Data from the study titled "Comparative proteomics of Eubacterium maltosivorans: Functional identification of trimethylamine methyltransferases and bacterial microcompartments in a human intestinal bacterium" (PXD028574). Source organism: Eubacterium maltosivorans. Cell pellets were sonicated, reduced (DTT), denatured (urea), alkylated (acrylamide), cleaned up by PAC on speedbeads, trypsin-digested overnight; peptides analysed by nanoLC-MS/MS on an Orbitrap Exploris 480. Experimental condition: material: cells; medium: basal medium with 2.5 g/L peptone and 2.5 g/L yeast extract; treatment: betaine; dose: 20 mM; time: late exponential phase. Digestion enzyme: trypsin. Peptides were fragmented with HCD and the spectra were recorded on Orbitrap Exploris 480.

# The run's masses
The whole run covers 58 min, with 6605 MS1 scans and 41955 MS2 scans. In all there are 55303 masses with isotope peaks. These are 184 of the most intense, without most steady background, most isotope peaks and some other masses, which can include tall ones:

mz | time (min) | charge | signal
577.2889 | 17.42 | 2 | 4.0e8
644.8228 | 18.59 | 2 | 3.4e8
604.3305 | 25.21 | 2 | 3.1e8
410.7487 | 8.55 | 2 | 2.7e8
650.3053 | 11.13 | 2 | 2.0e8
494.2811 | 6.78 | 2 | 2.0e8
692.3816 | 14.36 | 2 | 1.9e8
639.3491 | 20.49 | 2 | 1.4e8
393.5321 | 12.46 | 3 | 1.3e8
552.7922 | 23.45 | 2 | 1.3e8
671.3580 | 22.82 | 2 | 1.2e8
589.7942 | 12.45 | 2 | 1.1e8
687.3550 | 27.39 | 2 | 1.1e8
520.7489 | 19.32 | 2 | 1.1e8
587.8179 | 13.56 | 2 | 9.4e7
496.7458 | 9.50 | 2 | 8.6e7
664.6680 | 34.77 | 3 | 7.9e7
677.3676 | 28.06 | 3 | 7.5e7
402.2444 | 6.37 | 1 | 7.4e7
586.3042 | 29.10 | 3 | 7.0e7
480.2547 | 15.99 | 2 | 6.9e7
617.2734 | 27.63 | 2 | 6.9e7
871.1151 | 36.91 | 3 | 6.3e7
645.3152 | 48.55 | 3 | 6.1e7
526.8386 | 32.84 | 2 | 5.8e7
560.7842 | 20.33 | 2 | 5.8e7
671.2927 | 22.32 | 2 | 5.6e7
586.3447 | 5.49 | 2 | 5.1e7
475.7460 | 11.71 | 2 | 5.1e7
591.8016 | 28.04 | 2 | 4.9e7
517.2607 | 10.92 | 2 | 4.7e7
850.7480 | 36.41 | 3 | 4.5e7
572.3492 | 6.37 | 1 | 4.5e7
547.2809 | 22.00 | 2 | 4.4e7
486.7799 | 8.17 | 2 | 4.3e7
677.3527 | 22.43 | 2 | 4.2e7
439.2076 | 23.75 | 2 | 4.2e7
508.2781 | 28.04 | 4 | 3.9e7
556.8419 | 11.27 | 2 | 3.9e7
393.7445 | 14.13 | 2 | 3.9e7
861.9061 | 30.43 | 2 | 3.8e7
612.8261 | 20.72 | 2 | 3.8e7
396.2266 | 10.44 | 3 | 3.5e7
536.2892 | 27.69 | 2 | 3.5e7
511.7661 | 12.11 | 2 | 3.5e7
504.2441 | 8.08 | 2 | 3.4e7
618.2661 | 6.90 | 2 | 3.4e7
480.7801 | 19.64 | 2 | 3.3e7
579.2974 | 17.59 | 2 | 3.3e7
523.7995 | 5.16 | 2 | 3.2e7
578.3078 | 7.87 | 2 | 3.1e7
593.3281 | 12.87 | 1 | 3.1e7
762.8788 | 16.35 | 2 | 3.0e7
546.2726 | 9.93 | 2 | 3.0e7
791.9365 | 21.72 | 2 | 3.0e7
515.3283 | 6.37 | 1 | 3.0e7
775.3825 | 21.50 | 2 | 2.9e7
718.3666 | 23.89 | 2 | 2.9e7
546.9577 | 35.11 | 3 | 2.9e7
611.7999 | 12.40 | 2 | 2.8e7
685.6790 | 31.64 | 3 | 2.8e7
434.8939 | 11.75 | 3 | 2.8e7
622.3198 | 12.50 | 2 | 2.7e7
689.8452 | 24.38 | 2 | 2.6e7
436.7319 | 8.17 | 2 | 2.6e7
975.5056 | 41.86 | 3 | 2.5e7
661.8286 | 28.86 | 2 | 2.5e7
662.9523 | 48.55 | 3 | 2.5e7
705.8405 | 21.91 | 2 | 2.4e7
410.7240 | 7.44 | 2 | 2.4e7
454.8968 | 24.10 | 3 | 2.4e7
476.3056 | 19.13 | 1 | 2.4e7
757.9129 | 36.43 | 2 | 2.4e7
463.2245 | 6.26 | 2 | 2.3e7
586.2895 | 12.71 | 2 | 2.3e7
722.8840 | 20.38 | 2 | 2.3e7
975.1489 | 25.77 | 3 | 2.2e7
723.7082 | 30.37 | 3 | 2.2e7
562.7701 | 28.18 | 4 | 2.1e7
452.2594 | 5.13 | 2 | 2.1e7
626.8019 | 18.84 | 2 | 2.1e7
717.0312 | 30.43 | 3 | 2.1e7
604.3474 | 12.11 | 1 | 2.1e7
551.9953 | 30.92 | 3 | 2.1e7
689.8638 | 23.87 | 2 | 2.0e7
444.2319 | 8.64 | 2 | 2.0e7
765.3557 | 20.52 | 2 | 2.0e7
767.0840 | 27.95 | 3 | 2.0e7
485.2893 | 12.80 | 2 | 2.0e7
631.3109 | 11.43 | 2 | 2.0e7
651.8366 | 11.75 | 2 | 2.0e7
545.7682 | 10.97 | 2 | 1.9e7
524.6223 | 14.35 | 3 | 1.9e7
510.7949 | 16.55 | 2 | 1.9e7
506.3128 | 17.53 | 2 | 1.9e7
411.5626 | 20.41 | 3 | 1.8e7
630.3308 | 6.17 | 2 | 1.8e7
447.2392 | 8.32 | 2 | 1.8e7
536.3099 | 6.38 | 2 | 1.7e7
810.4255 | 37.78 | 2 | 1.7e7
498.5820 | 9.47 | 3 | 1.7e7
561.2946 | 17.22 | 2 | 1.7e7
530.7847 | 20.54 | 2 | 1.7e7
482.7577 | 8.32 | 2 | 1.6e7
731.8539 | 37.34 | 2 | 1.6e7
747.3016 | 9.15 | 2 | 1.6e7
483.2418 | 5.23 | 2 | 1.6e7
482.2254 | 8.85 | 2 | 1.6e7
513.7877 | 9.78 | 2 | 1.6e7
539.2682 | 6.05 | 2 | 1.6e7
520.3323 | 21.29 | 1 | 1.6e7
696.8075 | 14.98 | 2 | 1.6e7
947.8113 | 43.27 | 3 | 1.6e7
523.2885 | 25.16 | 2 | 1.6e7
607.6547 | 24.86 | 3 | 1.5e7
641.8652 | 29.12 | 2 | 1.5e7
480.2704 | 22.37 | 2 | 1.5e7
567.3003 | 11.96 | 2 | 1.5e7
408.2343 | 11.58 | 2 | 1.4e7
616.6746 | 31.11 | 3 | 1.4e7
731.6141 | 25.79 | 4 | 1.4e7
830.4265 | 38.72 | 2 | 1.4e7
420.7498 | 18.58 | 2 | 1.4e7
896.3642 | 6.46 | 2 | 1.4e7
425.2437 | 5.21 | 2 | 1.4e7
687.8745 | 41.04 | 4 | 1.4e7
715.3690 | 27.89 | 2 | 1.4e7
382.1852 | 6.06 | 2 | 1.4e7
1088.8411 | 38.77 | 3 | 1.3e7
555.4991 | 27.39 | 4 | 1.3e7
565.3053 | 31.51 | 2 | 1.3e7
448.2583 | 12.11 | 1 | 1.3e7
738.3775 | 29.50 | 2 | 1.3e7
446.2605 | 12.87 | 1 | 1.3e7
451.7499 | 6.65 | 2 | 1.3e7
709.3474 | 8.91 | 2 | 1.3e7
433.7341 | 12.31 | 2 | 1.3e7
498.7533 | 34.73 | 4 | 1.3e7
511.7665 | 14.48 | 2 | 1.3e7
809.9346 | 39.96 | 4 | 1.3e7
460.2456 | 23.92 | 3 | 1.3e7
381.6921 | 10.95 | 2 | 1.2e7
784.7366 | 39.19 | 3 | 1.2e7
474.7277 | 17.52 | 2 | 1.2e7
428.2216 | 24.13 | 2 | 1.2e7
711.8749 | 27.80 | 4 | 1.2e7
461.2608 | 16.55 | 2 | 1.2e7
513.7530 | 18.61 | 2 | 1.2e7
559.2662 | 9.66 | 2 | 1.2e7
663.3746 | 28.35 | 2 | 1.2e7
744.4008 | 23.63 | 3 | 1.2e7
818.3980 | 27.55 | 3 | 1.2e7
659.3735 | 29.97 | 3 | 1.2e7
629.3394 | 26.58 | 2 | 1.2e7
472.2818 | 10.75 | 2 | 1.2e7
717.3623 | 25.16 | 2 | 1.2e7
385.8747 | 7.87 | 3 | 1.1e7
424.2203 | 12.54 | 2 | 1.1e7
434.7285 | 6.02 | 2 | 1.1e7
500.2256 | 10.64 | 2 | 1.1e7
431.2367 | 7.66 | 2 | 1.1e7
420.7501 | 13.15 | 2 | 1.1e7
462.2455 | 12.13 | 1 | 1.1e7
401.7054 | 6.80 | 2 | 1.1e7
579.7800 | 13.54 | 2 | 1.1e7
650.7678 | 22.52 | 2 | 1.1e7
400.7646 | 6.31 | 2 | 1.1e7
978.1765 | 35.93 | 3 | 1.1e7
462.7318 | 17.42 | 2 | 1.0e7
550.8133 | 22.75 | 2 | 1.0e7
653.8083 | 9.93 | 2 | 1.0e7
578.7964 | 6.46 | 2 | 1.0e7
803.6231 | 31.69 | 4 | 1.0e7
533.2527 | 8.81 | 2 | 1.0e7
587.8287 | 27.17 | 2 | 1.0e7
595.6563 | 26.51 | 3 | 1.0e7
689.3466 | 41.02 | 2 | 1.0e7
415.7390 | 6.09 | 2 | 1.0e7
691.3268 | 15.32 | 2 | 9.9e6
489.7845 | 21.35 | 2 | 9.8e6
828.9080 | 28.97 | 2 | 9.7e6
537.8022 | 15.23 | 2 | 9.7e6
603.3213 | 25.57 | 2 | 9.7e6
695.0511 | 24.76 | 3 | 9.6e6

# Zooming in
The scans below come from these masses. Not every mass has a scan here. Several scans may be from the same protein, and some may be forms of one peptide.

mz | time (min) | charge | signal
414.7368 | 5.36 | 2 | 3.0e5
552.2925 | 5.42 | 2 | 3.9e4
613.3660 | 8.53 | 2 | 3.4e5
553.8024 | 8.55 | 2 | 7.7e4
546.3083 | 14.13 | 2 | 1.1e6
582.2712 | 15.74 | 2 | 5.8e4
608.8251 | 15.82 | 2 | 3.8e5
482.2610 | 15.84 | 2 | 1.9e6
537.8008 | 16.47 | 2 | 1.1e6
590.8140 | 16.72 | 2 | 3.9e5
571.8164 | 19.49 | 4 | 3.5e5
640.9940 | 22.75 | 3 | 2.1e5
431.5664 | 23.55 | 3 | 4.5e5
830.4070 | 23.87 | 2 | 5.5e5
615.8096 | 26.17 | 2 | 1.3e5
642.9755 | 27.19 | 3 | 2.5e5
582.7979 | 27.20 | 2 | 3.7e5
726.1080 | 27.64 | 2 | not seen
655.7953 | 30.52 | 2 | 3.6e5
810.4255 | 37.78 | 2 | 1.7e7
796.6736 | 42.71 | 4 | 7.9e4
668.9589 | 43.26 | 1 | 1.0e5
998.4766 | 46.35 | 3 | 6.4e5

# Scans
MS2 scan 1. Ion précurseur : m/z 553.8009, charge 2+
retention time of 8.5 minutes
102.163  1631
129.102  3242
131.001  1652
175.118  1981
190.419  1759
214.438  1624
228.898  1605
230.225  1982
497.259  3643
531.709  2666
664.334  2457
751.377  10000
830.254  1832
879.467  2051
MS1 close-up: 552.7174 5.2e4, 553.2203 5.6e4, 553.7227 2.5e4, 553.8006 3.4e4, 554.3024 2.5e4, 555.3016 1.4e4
Candidate: INKSGAVFDR
Match probability: 98%
Peak identities: 175.118 [y(1)], 664.334 [y(6)], 751.377 [y(7)], 879.467 [y(8)], 497.259 [y(9)++]

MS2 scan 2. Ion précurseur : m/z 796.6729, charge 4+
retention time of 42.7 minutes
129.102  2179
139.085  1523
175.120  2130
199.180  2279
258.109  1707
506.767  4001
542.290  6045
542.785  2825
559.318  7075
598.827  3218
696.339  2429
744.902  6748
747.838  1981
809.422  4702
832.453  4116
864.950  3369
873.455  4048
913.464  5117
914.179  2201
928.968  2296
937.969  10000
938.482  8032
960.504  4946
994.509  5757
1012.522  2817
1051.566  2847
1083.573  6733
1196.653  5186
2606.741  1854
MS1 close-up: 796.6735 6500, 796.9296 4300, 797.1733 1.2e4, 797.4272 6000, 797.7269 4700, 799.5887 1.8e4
Candidate: ILEKANEDVALIEQETAEKVQSSVAAIER
Match probability: 90%
Peak identities: 175.120 [y(1)], 559.318 [y(5)], 832.453 [y(8)], 960.504 [y(9)], 744.902 [y(14)++], 809.422 [y(15)++], 873.455 [y(16)++], 937.969 [y(17)++], 994.509 [y(18)++], 913.464 [b(8)], 1012.522 [b(9)], 506.767 [b(9)++], 1083.573 [b(10)], 542.290 [b(10)++], 1196.653 [b(11)], 598.827 [b(11)++], 864.950 [y(16)-NH3++], 928.968 [y(17)-H2O++], 199.180 [a(2)], 258.109 [EQ internal]

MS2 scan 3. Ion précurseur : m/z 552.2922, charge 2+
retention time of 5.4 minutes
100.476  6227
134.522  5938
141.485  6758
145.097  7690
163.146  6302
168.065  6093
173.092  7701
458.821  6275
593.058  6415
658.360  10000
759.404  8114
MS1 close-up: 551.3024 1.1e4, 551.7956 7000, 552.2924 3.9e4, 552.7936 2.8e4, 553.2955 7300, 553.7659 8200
Candidate: TAATTGNNVVR
Match probability: 90%
Peak identities: 658.360 [y(6)], 759.404 [y(7)], 173.092 [b(2)], 145.097 [a(2)]

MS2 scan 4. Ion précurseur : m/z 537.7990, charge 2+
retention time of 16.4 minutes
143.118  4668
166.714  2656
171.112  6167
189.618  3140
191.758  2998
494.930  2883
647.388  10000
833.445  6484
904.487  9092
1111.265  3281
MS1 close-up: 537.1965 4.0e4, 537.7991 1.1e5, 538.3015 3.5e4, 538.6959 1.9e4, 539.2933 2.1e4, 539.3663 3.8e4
Candidate: VAAGEPYVIR
Match probability: 90%
Peak identities: 647.388 [y(5)], 833.445 [y(7)], 904.487 [y(8)], 171.112 [b(2)], 143.118 [a(2)]

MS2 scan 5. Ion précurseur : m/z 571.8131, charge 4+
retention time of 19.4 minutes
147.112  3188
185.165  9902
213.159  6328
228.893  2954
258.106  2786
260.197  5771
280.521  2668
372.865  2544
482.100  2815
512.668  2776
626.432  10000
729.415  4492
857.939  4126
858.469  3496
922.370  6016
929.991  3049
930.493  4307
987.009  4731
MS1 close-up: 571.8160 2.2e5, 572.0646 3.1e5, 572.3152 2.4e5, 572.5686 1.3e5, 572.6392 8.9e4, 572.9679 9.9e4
Candidate: IVVNGSETGTEKLQVPEKDIK
Match probability: 90%
Peak identities: 147.112 [y(1)], 260.197 [y(2)], 729.415 [y(6)], 929.991 [y(17)++], 987.009 [y(18)++], 213.159 [b(2)], 185.165 [a(2)], 930.493 [y(17)++ isotope]

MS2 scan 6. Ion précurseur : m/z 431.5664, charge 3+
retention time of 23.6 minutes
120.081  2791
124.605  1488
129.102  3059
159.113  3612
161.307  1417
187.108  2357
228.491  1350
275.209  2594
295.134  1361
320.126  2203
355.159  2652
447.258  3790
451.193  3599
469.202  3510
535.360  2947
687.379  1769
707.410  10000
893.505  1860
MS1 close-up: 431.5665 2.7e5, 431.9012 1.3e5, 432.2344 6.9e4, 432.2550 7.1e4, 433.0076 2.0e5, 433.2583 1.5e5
Candidate: QGDVSVGDFLKK
Match probability: 90%
Peak identities: 275.209 [y(2)], 535.360 [y(4)], 707.410 [y(6)], 893.505 [y(8)], 447.258 [y(8)++], 129.102 [y(1)-H2O], 469.202 [b(5)-H2O], 159.113 [VS-CO internal], 187.108 [VS internal], 320.126 [GDF internal], 120.081 [imm(F)]

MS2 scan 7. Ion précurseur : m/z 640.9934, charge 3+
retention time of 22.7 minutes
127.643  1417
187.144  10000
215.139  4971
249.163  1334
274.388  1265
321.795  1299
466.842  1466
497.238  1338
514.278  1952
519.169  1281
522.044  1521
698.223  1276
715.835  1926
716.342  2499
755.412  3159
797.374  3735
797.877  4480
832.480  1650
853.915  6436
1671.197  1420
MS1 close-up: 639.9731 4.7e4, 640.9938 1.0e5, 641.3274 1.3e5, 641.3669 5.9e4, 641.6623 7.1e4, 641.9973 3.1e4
Candidate: TILYGNGDQEGIDRLEK
Match probability: 60%
Peak identities: 715.835 [y(13)++], 797.374 [y(14)++], 853.915 [y(15)++], 215.139 [b(2)], 187.144 [a(2)], 716.342 [y(13)++ isotope], 797.877 [y(14)++ isotope]

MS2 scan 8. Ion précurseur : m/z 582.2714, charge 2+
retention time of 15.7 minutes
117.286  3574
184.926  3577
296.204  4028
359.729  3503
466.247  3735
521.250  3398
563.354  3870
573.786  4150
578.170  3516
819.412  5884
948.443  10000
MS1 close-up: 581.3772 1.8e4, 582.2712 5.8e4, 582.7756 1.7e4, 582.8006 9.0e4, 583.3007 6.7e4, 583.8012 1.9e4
Candidate: SQEEVDGLMR
Match probability: 60%
Peak identities: 819.412 [y(7)], 948.443 [y(8)]

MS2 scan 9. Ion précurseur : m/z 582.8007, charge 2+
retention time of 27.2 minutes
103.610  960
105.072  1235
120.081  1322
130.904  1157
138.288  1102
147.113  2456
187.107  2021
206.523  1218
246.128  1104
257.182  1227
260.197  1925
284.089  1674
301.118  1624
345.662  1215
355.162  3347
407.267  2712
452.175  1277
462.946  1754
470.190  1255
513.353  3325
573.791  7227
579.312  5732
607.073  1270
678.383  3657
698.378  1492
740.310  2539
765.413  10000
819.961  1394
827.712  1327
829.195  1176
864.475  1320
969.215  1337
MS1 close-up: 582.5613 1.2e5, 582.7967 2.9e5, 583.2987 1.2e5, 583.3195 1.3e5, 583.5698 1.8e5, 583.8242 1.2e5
Relative to scan 6, the neutral mass is about 128.09 Da lighter. Shifted by that mass: that scan's y(2) to 147.113 (y(1) here), y(4) to 407.267 (y(3) here), y(6) to 579.312 (y(5) here), y(8) to 765.413 (y(7) here).
Candidate: QGDVSVGDFLK
Match probability: 99%
Peak identities: 147.113 [y(1)], 260.197 [y(2)], 407.267 [y(3)], 579.312 [y(5)], 678.383 [y(6)], 765.413 [y(7)], 864.475 [y(8)], 301.118 [b(3)], 284.089 [b(3)-NH3], 470.190 [b(5)-NH3], 740.310 [b(8)-H2O], 573.791 [precursor-H2O++], 187.107 [VS internal], 120.081 [imm(F)]

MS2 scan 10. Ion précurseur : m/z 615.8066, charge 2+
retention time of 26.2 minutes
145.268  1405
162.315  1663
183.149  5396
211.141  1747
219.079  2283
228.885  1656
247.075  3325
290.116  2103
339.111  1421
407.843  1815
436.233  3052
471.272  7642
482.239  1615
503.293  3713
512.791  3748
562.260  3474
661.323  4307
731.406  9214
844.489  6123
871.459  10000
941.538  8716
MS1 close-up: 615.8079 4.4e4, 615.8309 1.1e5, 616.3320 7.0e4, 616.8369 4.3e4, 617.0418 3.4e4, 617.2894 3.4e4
Candidate: DMLPLVGDGASR
Match probability: 90%
Peak identities: 562.260 [y(6)], 661.323 [y(7)], 871.459 [y(9)], 436.233 [y(9)++], 247.075 [b(2)], 219.079 [a(2)]
Apparently also in the isolation window: MGTPIDLSAVAR, charge 2, m/z 615.83; its peaks: 290.116 [b(3)], 503.293 [y(5)], 731.406 [y(7)], 844.489 [y(8)], 941.538 [y(9)]

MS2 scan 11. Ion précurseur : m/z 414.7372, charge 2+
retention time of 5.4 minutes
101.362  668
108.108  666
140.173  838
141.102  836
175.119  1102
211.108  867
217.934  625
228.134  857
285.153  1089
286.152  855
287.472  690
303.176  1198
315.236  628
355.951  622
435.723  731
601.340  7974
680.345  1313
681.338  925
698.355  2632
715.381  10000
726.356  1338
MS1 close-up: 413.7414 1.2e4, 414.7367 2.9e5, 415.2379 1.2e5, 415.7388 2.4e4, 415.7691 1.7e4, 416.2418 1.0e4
Candidate: INGQIQR
Match probability: 99%
Peak identities: 175.119 [y(1)], 303.176 [y(2)], 601.340 [y(5)], 715.381 [y(6)], 228.134 [b(2)], 285.153 [b(3)], 286.152 [y(2)-NH3], 698.355 [y(6)-NH3], 211.108 [b(2)-NH3]

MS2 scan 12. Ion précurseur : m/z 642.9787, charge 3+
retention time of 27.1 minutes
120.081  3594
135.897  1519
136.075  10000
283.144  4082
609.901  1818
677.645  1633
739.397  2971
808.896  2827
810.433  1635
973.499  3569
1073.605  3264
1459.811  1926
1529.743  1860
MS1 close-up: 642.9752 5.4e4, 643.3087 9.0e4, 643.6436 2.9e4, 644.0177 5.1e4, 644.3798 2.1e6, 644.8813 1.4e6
Candidate: YFGQETEVYATFSKEK
Match probability: 90%
Peak identities: 739.397 [y(6)], 810.433 [y(7)], 973.499 [y(8)], 808.896 [y(14)++], 283.144 [a(2)], 120.081 [imm(F)], 136.075 [imm(Y)]

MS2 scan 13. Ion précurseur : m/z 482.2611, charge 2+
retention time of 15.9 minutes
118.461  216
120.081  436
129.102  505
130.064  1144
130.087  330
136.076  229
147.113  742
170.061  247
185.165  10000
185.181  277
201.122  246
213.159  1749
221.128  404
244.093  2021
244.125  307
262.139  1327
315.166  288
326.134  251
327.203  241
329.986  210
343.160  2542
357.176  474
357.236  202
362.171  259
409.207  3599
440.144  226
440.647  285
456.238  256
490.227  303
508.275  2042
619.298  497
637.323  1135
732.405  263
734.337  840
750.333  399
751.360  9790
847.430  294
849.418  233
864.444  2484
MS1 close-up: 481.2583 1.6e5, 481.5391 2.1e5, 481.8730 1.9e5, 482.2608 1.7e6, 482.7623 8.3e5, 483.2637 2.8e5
Candidate: VINEVFDK
Match probability: 99%
Peak identities: 147.113 [y(1)], 262.139 [y(2)], 409.207 [y(3)], 508.275 [y(4)], 637.323 [y(5)], 751.360 [y(6)], 864.444 [y(7)], 213.159 [b(2)], 327.203 [b(3)], 129.102 [y(1)-H2O], 130.087 [y(1)-NH3], 734.337 [y(6)-NH3], 185.165 [a(2)], 244.093 [NE internal], 343.160 [NEV internal], 357.176 [INE internal], 362.171 [VFD internal], 490.227 [NEVF internal], 120.081 [imm(F)]

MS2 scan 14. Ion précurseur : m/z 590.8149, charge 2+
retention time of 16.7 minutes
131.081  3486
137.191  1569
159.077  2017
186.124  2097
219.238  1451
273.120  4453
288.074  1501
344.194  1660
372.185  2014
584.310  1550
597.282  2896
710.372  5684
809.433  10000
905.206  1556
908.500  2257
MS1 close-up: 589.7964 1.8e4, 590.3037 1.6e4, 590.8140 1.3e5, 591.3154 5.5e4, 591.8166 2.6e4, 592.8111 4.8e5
Candidate: SANVVLTGYEK
Match probability: 99%
Peak identities: 597.282 [y(5)], 710.372 [y(6)], 809.433 [y(7)], 908.500 [y(8)], 159.077 [b(2)], 273.120 [b(3)], 372.185 [b(4)], 131.081 [a(2)]

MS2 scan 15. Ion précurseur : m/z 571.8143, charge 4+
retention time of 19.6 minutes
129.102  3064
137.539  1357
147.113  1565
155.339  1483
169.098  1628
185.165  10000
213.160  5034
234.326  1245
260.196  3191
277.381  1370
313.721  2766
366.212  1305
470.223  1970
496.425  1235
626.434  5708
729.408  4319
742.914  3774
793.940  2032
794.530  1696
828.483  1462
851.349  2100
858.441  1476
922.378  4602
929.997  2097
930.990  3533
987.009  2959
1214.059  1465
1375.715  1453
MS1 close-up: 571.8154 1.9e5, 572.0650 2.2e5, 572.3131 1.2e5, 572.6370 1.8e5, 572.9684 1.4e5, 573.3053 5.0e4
Same precursor as scan 5 and at about the same time. Recurring here: scan 5's b(2), y(1), y(2), y(6), y(17)++ and y(18)++.
Candidate: IVVNGSETGTEKLQVPEKDIK
Match probability: 90%
Peak identities: 147.113 [y(1)], 260.196 [y(2)], 729.408 [y(6)], 828.483 [y(7)], 742.914 [y(13)++], 929.997 [y(17)++], 987.009 [y(18)++], 213.160 [b(2)], 129.102 [y(1)-H2O], 185.165 [a(2)], 470.223 [PEKD internal]

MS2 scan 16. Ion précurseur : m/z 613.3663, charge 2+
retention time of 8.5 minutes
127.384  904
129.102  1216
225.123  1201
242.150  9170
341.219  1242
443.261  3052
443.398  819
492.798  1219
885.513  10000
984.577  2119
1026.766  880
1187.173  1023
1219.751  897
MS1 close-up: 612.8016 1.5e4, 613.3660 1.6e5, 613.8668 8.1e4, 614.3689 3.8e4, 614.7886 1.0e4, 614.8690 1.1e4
Candidate: LQVPEKDIKR
Match probability: 60%
Peak identities: 885.513 [y(7)], 443.261 [y(7)++], 984.577 [y(8)], 492.798 [y(8)++], 242.150 [b(2)], 341.219 [b(3)], 225.123 [b(2)-NH3]

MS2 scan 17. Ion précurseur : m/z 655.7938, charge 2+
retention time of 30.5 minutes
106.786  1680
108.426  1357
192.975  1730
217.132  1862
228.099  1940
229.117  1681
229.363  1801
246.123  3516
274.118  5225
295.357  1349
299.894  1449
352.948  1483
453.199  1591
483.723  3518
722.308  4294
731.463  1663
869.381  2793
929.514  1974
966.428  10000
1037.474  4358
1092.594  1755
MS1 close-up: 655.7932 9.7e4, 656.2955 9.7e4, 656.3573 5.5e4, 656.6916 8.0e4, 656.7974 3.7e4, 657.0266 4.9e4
Candidate: SWAPFSAMEER
Match probability: 90%
Peak identities: 722.308 [y(6)], 869.381 [y(7)], 966.428 [y(8)], 483.723 [y(8)++], 1037.474 [y(9)], 274.118 [b(2)], 246.123 [a(2)]

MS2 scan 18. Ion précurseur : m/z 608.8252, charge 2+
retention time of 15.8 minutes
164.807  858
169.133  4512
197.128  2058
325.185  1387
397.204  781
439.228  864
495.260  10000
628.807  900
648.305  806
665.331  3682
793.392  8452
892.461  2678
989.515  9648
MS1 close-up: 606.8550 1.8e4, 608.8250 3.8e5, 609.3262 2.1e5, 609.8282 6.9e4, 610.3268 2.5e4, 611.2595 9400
Candidate: AGVPVQNYVNR
Match probability: 90%
Peak identities: 665.331 [y(5)], 793.392 [y(6)], 397.204 [y(6)++], 892.461 [y(7)], 989.515 [y(8)], 495.260 [y(8)++], 325.185 [b(4)], 648.305 [y(5)-NH3], 169.133 [VP-CO internal], 197.128 [VP internal], 439.228 [PVQN internal]

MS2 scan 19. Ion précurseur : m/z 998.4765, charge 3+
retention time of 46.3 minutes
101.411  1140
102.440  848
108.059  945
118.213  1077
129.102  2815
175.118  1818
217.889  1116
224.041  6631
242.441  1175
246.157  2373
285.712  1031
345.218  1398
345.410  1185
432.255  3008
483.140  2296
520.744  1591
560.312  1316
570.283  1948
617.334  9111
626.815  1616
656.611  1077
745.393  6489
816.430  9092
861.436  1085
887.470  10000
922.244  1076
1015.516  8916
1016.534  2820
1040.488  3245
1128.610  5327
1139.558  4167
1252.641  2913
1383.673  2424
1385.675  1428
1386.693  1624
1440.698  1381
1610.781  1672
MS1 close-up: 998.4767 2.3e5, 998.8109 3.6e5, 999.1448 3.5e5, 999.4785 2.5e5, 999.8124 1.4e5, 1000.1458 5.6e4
Candidate: no confident match

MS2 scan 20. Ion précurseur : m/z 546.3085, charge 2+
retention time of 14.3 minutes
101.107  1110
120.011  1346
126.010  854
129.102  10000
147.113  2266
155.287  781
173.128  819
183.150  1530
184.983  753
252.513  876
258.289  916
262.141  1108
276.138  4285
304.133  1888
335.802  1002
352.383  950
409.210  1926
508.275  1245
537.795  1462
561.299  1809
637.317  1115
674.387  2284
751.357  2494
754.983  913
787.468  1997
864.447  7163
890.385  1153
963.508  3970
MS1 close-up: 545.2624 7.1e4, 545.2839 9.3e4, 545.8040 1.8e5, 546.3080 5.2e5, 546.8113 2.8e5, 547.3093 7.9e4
Relative to scan 13, the neutral mass is about 128.09 Da heavier. The peaks in common include scan 13's y(1), y(2), y(3), y(4), y(5), y(6) and y(7).
Candidate: KVINEVFDK
Match probability: 99%
Peak identities: 147.113 [y(1)], 262.141 [y(2)], 409.210 [y(3)], 508.275 [y(4)], 637.317 [y(5)], 751.357 [y(6)], 864.447 [y(7)], 963.508 [y(8)], 129.102 [y(1)-H2O], 101.107 [a(1)], 537.795 [precursor-NH3++]

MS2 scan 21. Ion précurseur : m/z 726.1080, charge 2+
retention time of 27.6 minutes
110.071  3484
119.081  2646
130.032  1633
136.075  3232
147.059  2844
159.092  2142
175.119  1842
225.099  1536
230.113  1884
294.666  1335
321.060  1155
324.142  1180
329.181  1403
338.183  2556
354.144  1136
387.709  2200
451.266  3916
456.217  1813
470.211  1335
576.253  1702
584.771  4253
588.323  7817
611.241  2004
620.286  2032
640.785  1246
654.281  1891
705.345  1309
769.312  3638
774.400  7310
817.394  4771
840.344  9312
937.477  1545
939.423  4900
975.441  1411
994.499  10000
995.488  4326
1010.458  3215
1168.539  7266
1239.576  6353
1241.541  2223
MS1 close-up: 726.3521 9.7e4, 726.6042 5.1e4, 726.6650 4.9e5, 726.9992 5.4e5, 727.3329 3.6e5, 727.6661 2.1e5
Candidate: none found

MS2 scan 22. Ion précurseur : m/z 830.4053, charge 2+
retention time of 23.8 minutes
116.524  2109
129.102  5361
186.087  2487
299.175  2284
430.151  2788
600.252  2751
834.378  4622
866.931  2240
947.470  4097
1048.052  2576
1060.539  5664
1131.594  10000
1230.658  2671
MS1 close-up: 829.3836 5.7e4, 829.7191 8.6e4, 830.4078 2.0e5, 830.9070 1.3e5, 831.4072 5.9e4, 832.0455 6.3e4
Candidate: ANEDVALIEQETAEK
Match probability: 90%
Peak identities: 834.378 [y(7)], 947.470 [y(8)], 1060.539 [y(9)], 1131.594 [y(10)], 1230.658 [y(11)], 186.087 [b(2)], 430.151 [b(4)], 600.252 [b(6)], 129.102 [y(1)-H2O]

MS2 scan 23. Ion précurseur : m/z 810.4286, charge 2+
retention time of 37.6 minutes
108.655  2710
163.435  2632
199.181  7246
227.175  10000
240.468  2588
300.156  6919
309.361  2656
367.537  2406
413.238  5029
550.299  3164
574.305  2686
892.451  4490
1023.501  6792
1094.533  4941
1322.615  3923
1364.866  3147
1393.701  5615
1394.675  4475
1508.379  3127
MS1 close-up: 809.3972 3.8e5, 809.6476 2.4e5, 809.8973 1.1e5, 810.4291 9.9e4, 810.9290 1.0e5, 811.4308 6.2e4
Candidate: ILADLAMNDINAFAK
Match probability: 99%
Peak identities: 550.299 [y(5)], 892.451 [y(8)], 1023.501 [y(9)], 1094.533 [y(10)], 227.175 [b(2)], 413.238 [b(4)], 199.181 [a(2)], 300.156 [LAD internal]

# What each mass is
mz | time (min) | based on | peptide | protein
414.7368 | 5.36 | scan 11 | INGQIQR | rbfA
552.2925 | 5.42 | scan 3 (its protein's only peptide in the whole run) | TAATTGNNVVR | CoA-disulfide reductase (A0A4V1GMI2) (rests on one peptide)
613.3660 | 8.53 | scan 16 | LQVPEKDIKR (uncertain) | V-type ATP synthase subunit E (A0A4P9C4W3), if the peptide is right
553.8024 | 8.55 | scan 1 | INKSGAVFDR | gltX
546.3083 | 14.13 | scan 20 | KVINEVFDK | V-type ATP synthase subunit E (A0A4P9C4W3)
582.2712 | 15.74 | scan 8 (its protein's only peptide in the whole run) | SQEEVDGLMR (uncertain) | Isoprenyl transferase (A0A4P9C3X2), if the peptide is right (rests on one peptide)
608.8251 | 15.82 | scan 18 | AGVPVQNYVNR | M18 family aminopeptidase (A0A4V1GMI5)
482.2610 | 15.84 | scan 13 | VINEVFDK | V-type ATP synthase subunit E (A0A4P9C4W3)
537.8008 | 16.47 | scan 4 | VAAGEPYVIR | gltX
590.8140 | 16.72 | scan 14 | SANVVLTGYEK | pduA
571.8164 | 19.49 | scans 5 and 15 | IVVNGSETGTEKLQVPEKDIK | V-type ATP synthase subunit E (A0A4P9C4W3)
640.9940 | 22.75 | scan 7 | TILYGNGDQEGIDRLEK (uncertain) | ygeW, if the peptide is right
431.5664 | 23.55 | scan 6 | QGDVSVGDFLKK | gltX
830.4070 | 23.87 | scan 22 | ANEDVALIEQETAEK | V-type ATP synthase subunit E (A0A4P9C4W3)
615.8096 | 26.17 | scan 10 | DMLPLVGDGASR | M18 family aminopeptidase (A0A4V1GMI5)
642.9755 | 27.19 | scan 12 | YFGQETEVYATFSKEK | raiA
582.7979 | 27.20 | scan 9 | QGDVSVGDFLK | gltX
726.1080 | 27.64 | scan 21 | unlabelled | -
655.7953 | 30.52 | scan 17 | SWAPFSAMEER | ygeW
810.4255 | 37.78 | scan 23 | ILADLAMNDINAFAK | rplT
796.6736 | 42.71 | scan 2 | ILEKANEDVALIEQETAEKVQSSVAAIER | V-type ATP synthase subunit E (A0A4P9C4W3)
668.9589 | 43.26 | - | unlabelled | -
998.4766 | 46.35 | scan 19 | unlabelled | -

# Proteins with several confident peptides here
- Scans 1, 4, 6 and 9: 4 peptides of Glutamate--tRNA ligase (gltX, A0A4P9CEH4). These scans cover residues 151-160, 261-272 and 311-320 of its 494 residues.
- Scans 2, 5, 13, 15, 20 and 22: 5 peptides of V-type ATP synthase subunit E (CPZ25_003365, A0A4P9C4W3). These scans cover residues 10-38, 80-88 and 108-128 of its 201 residues. Scan 16 may belong here too.
- Scans 10 and 18: 2 peptides of M18 family aminopeptidase (CPZ25_019475, A0A4V1GMI5). These scans cover residues 171-182 and 357-367 of its 436 residues.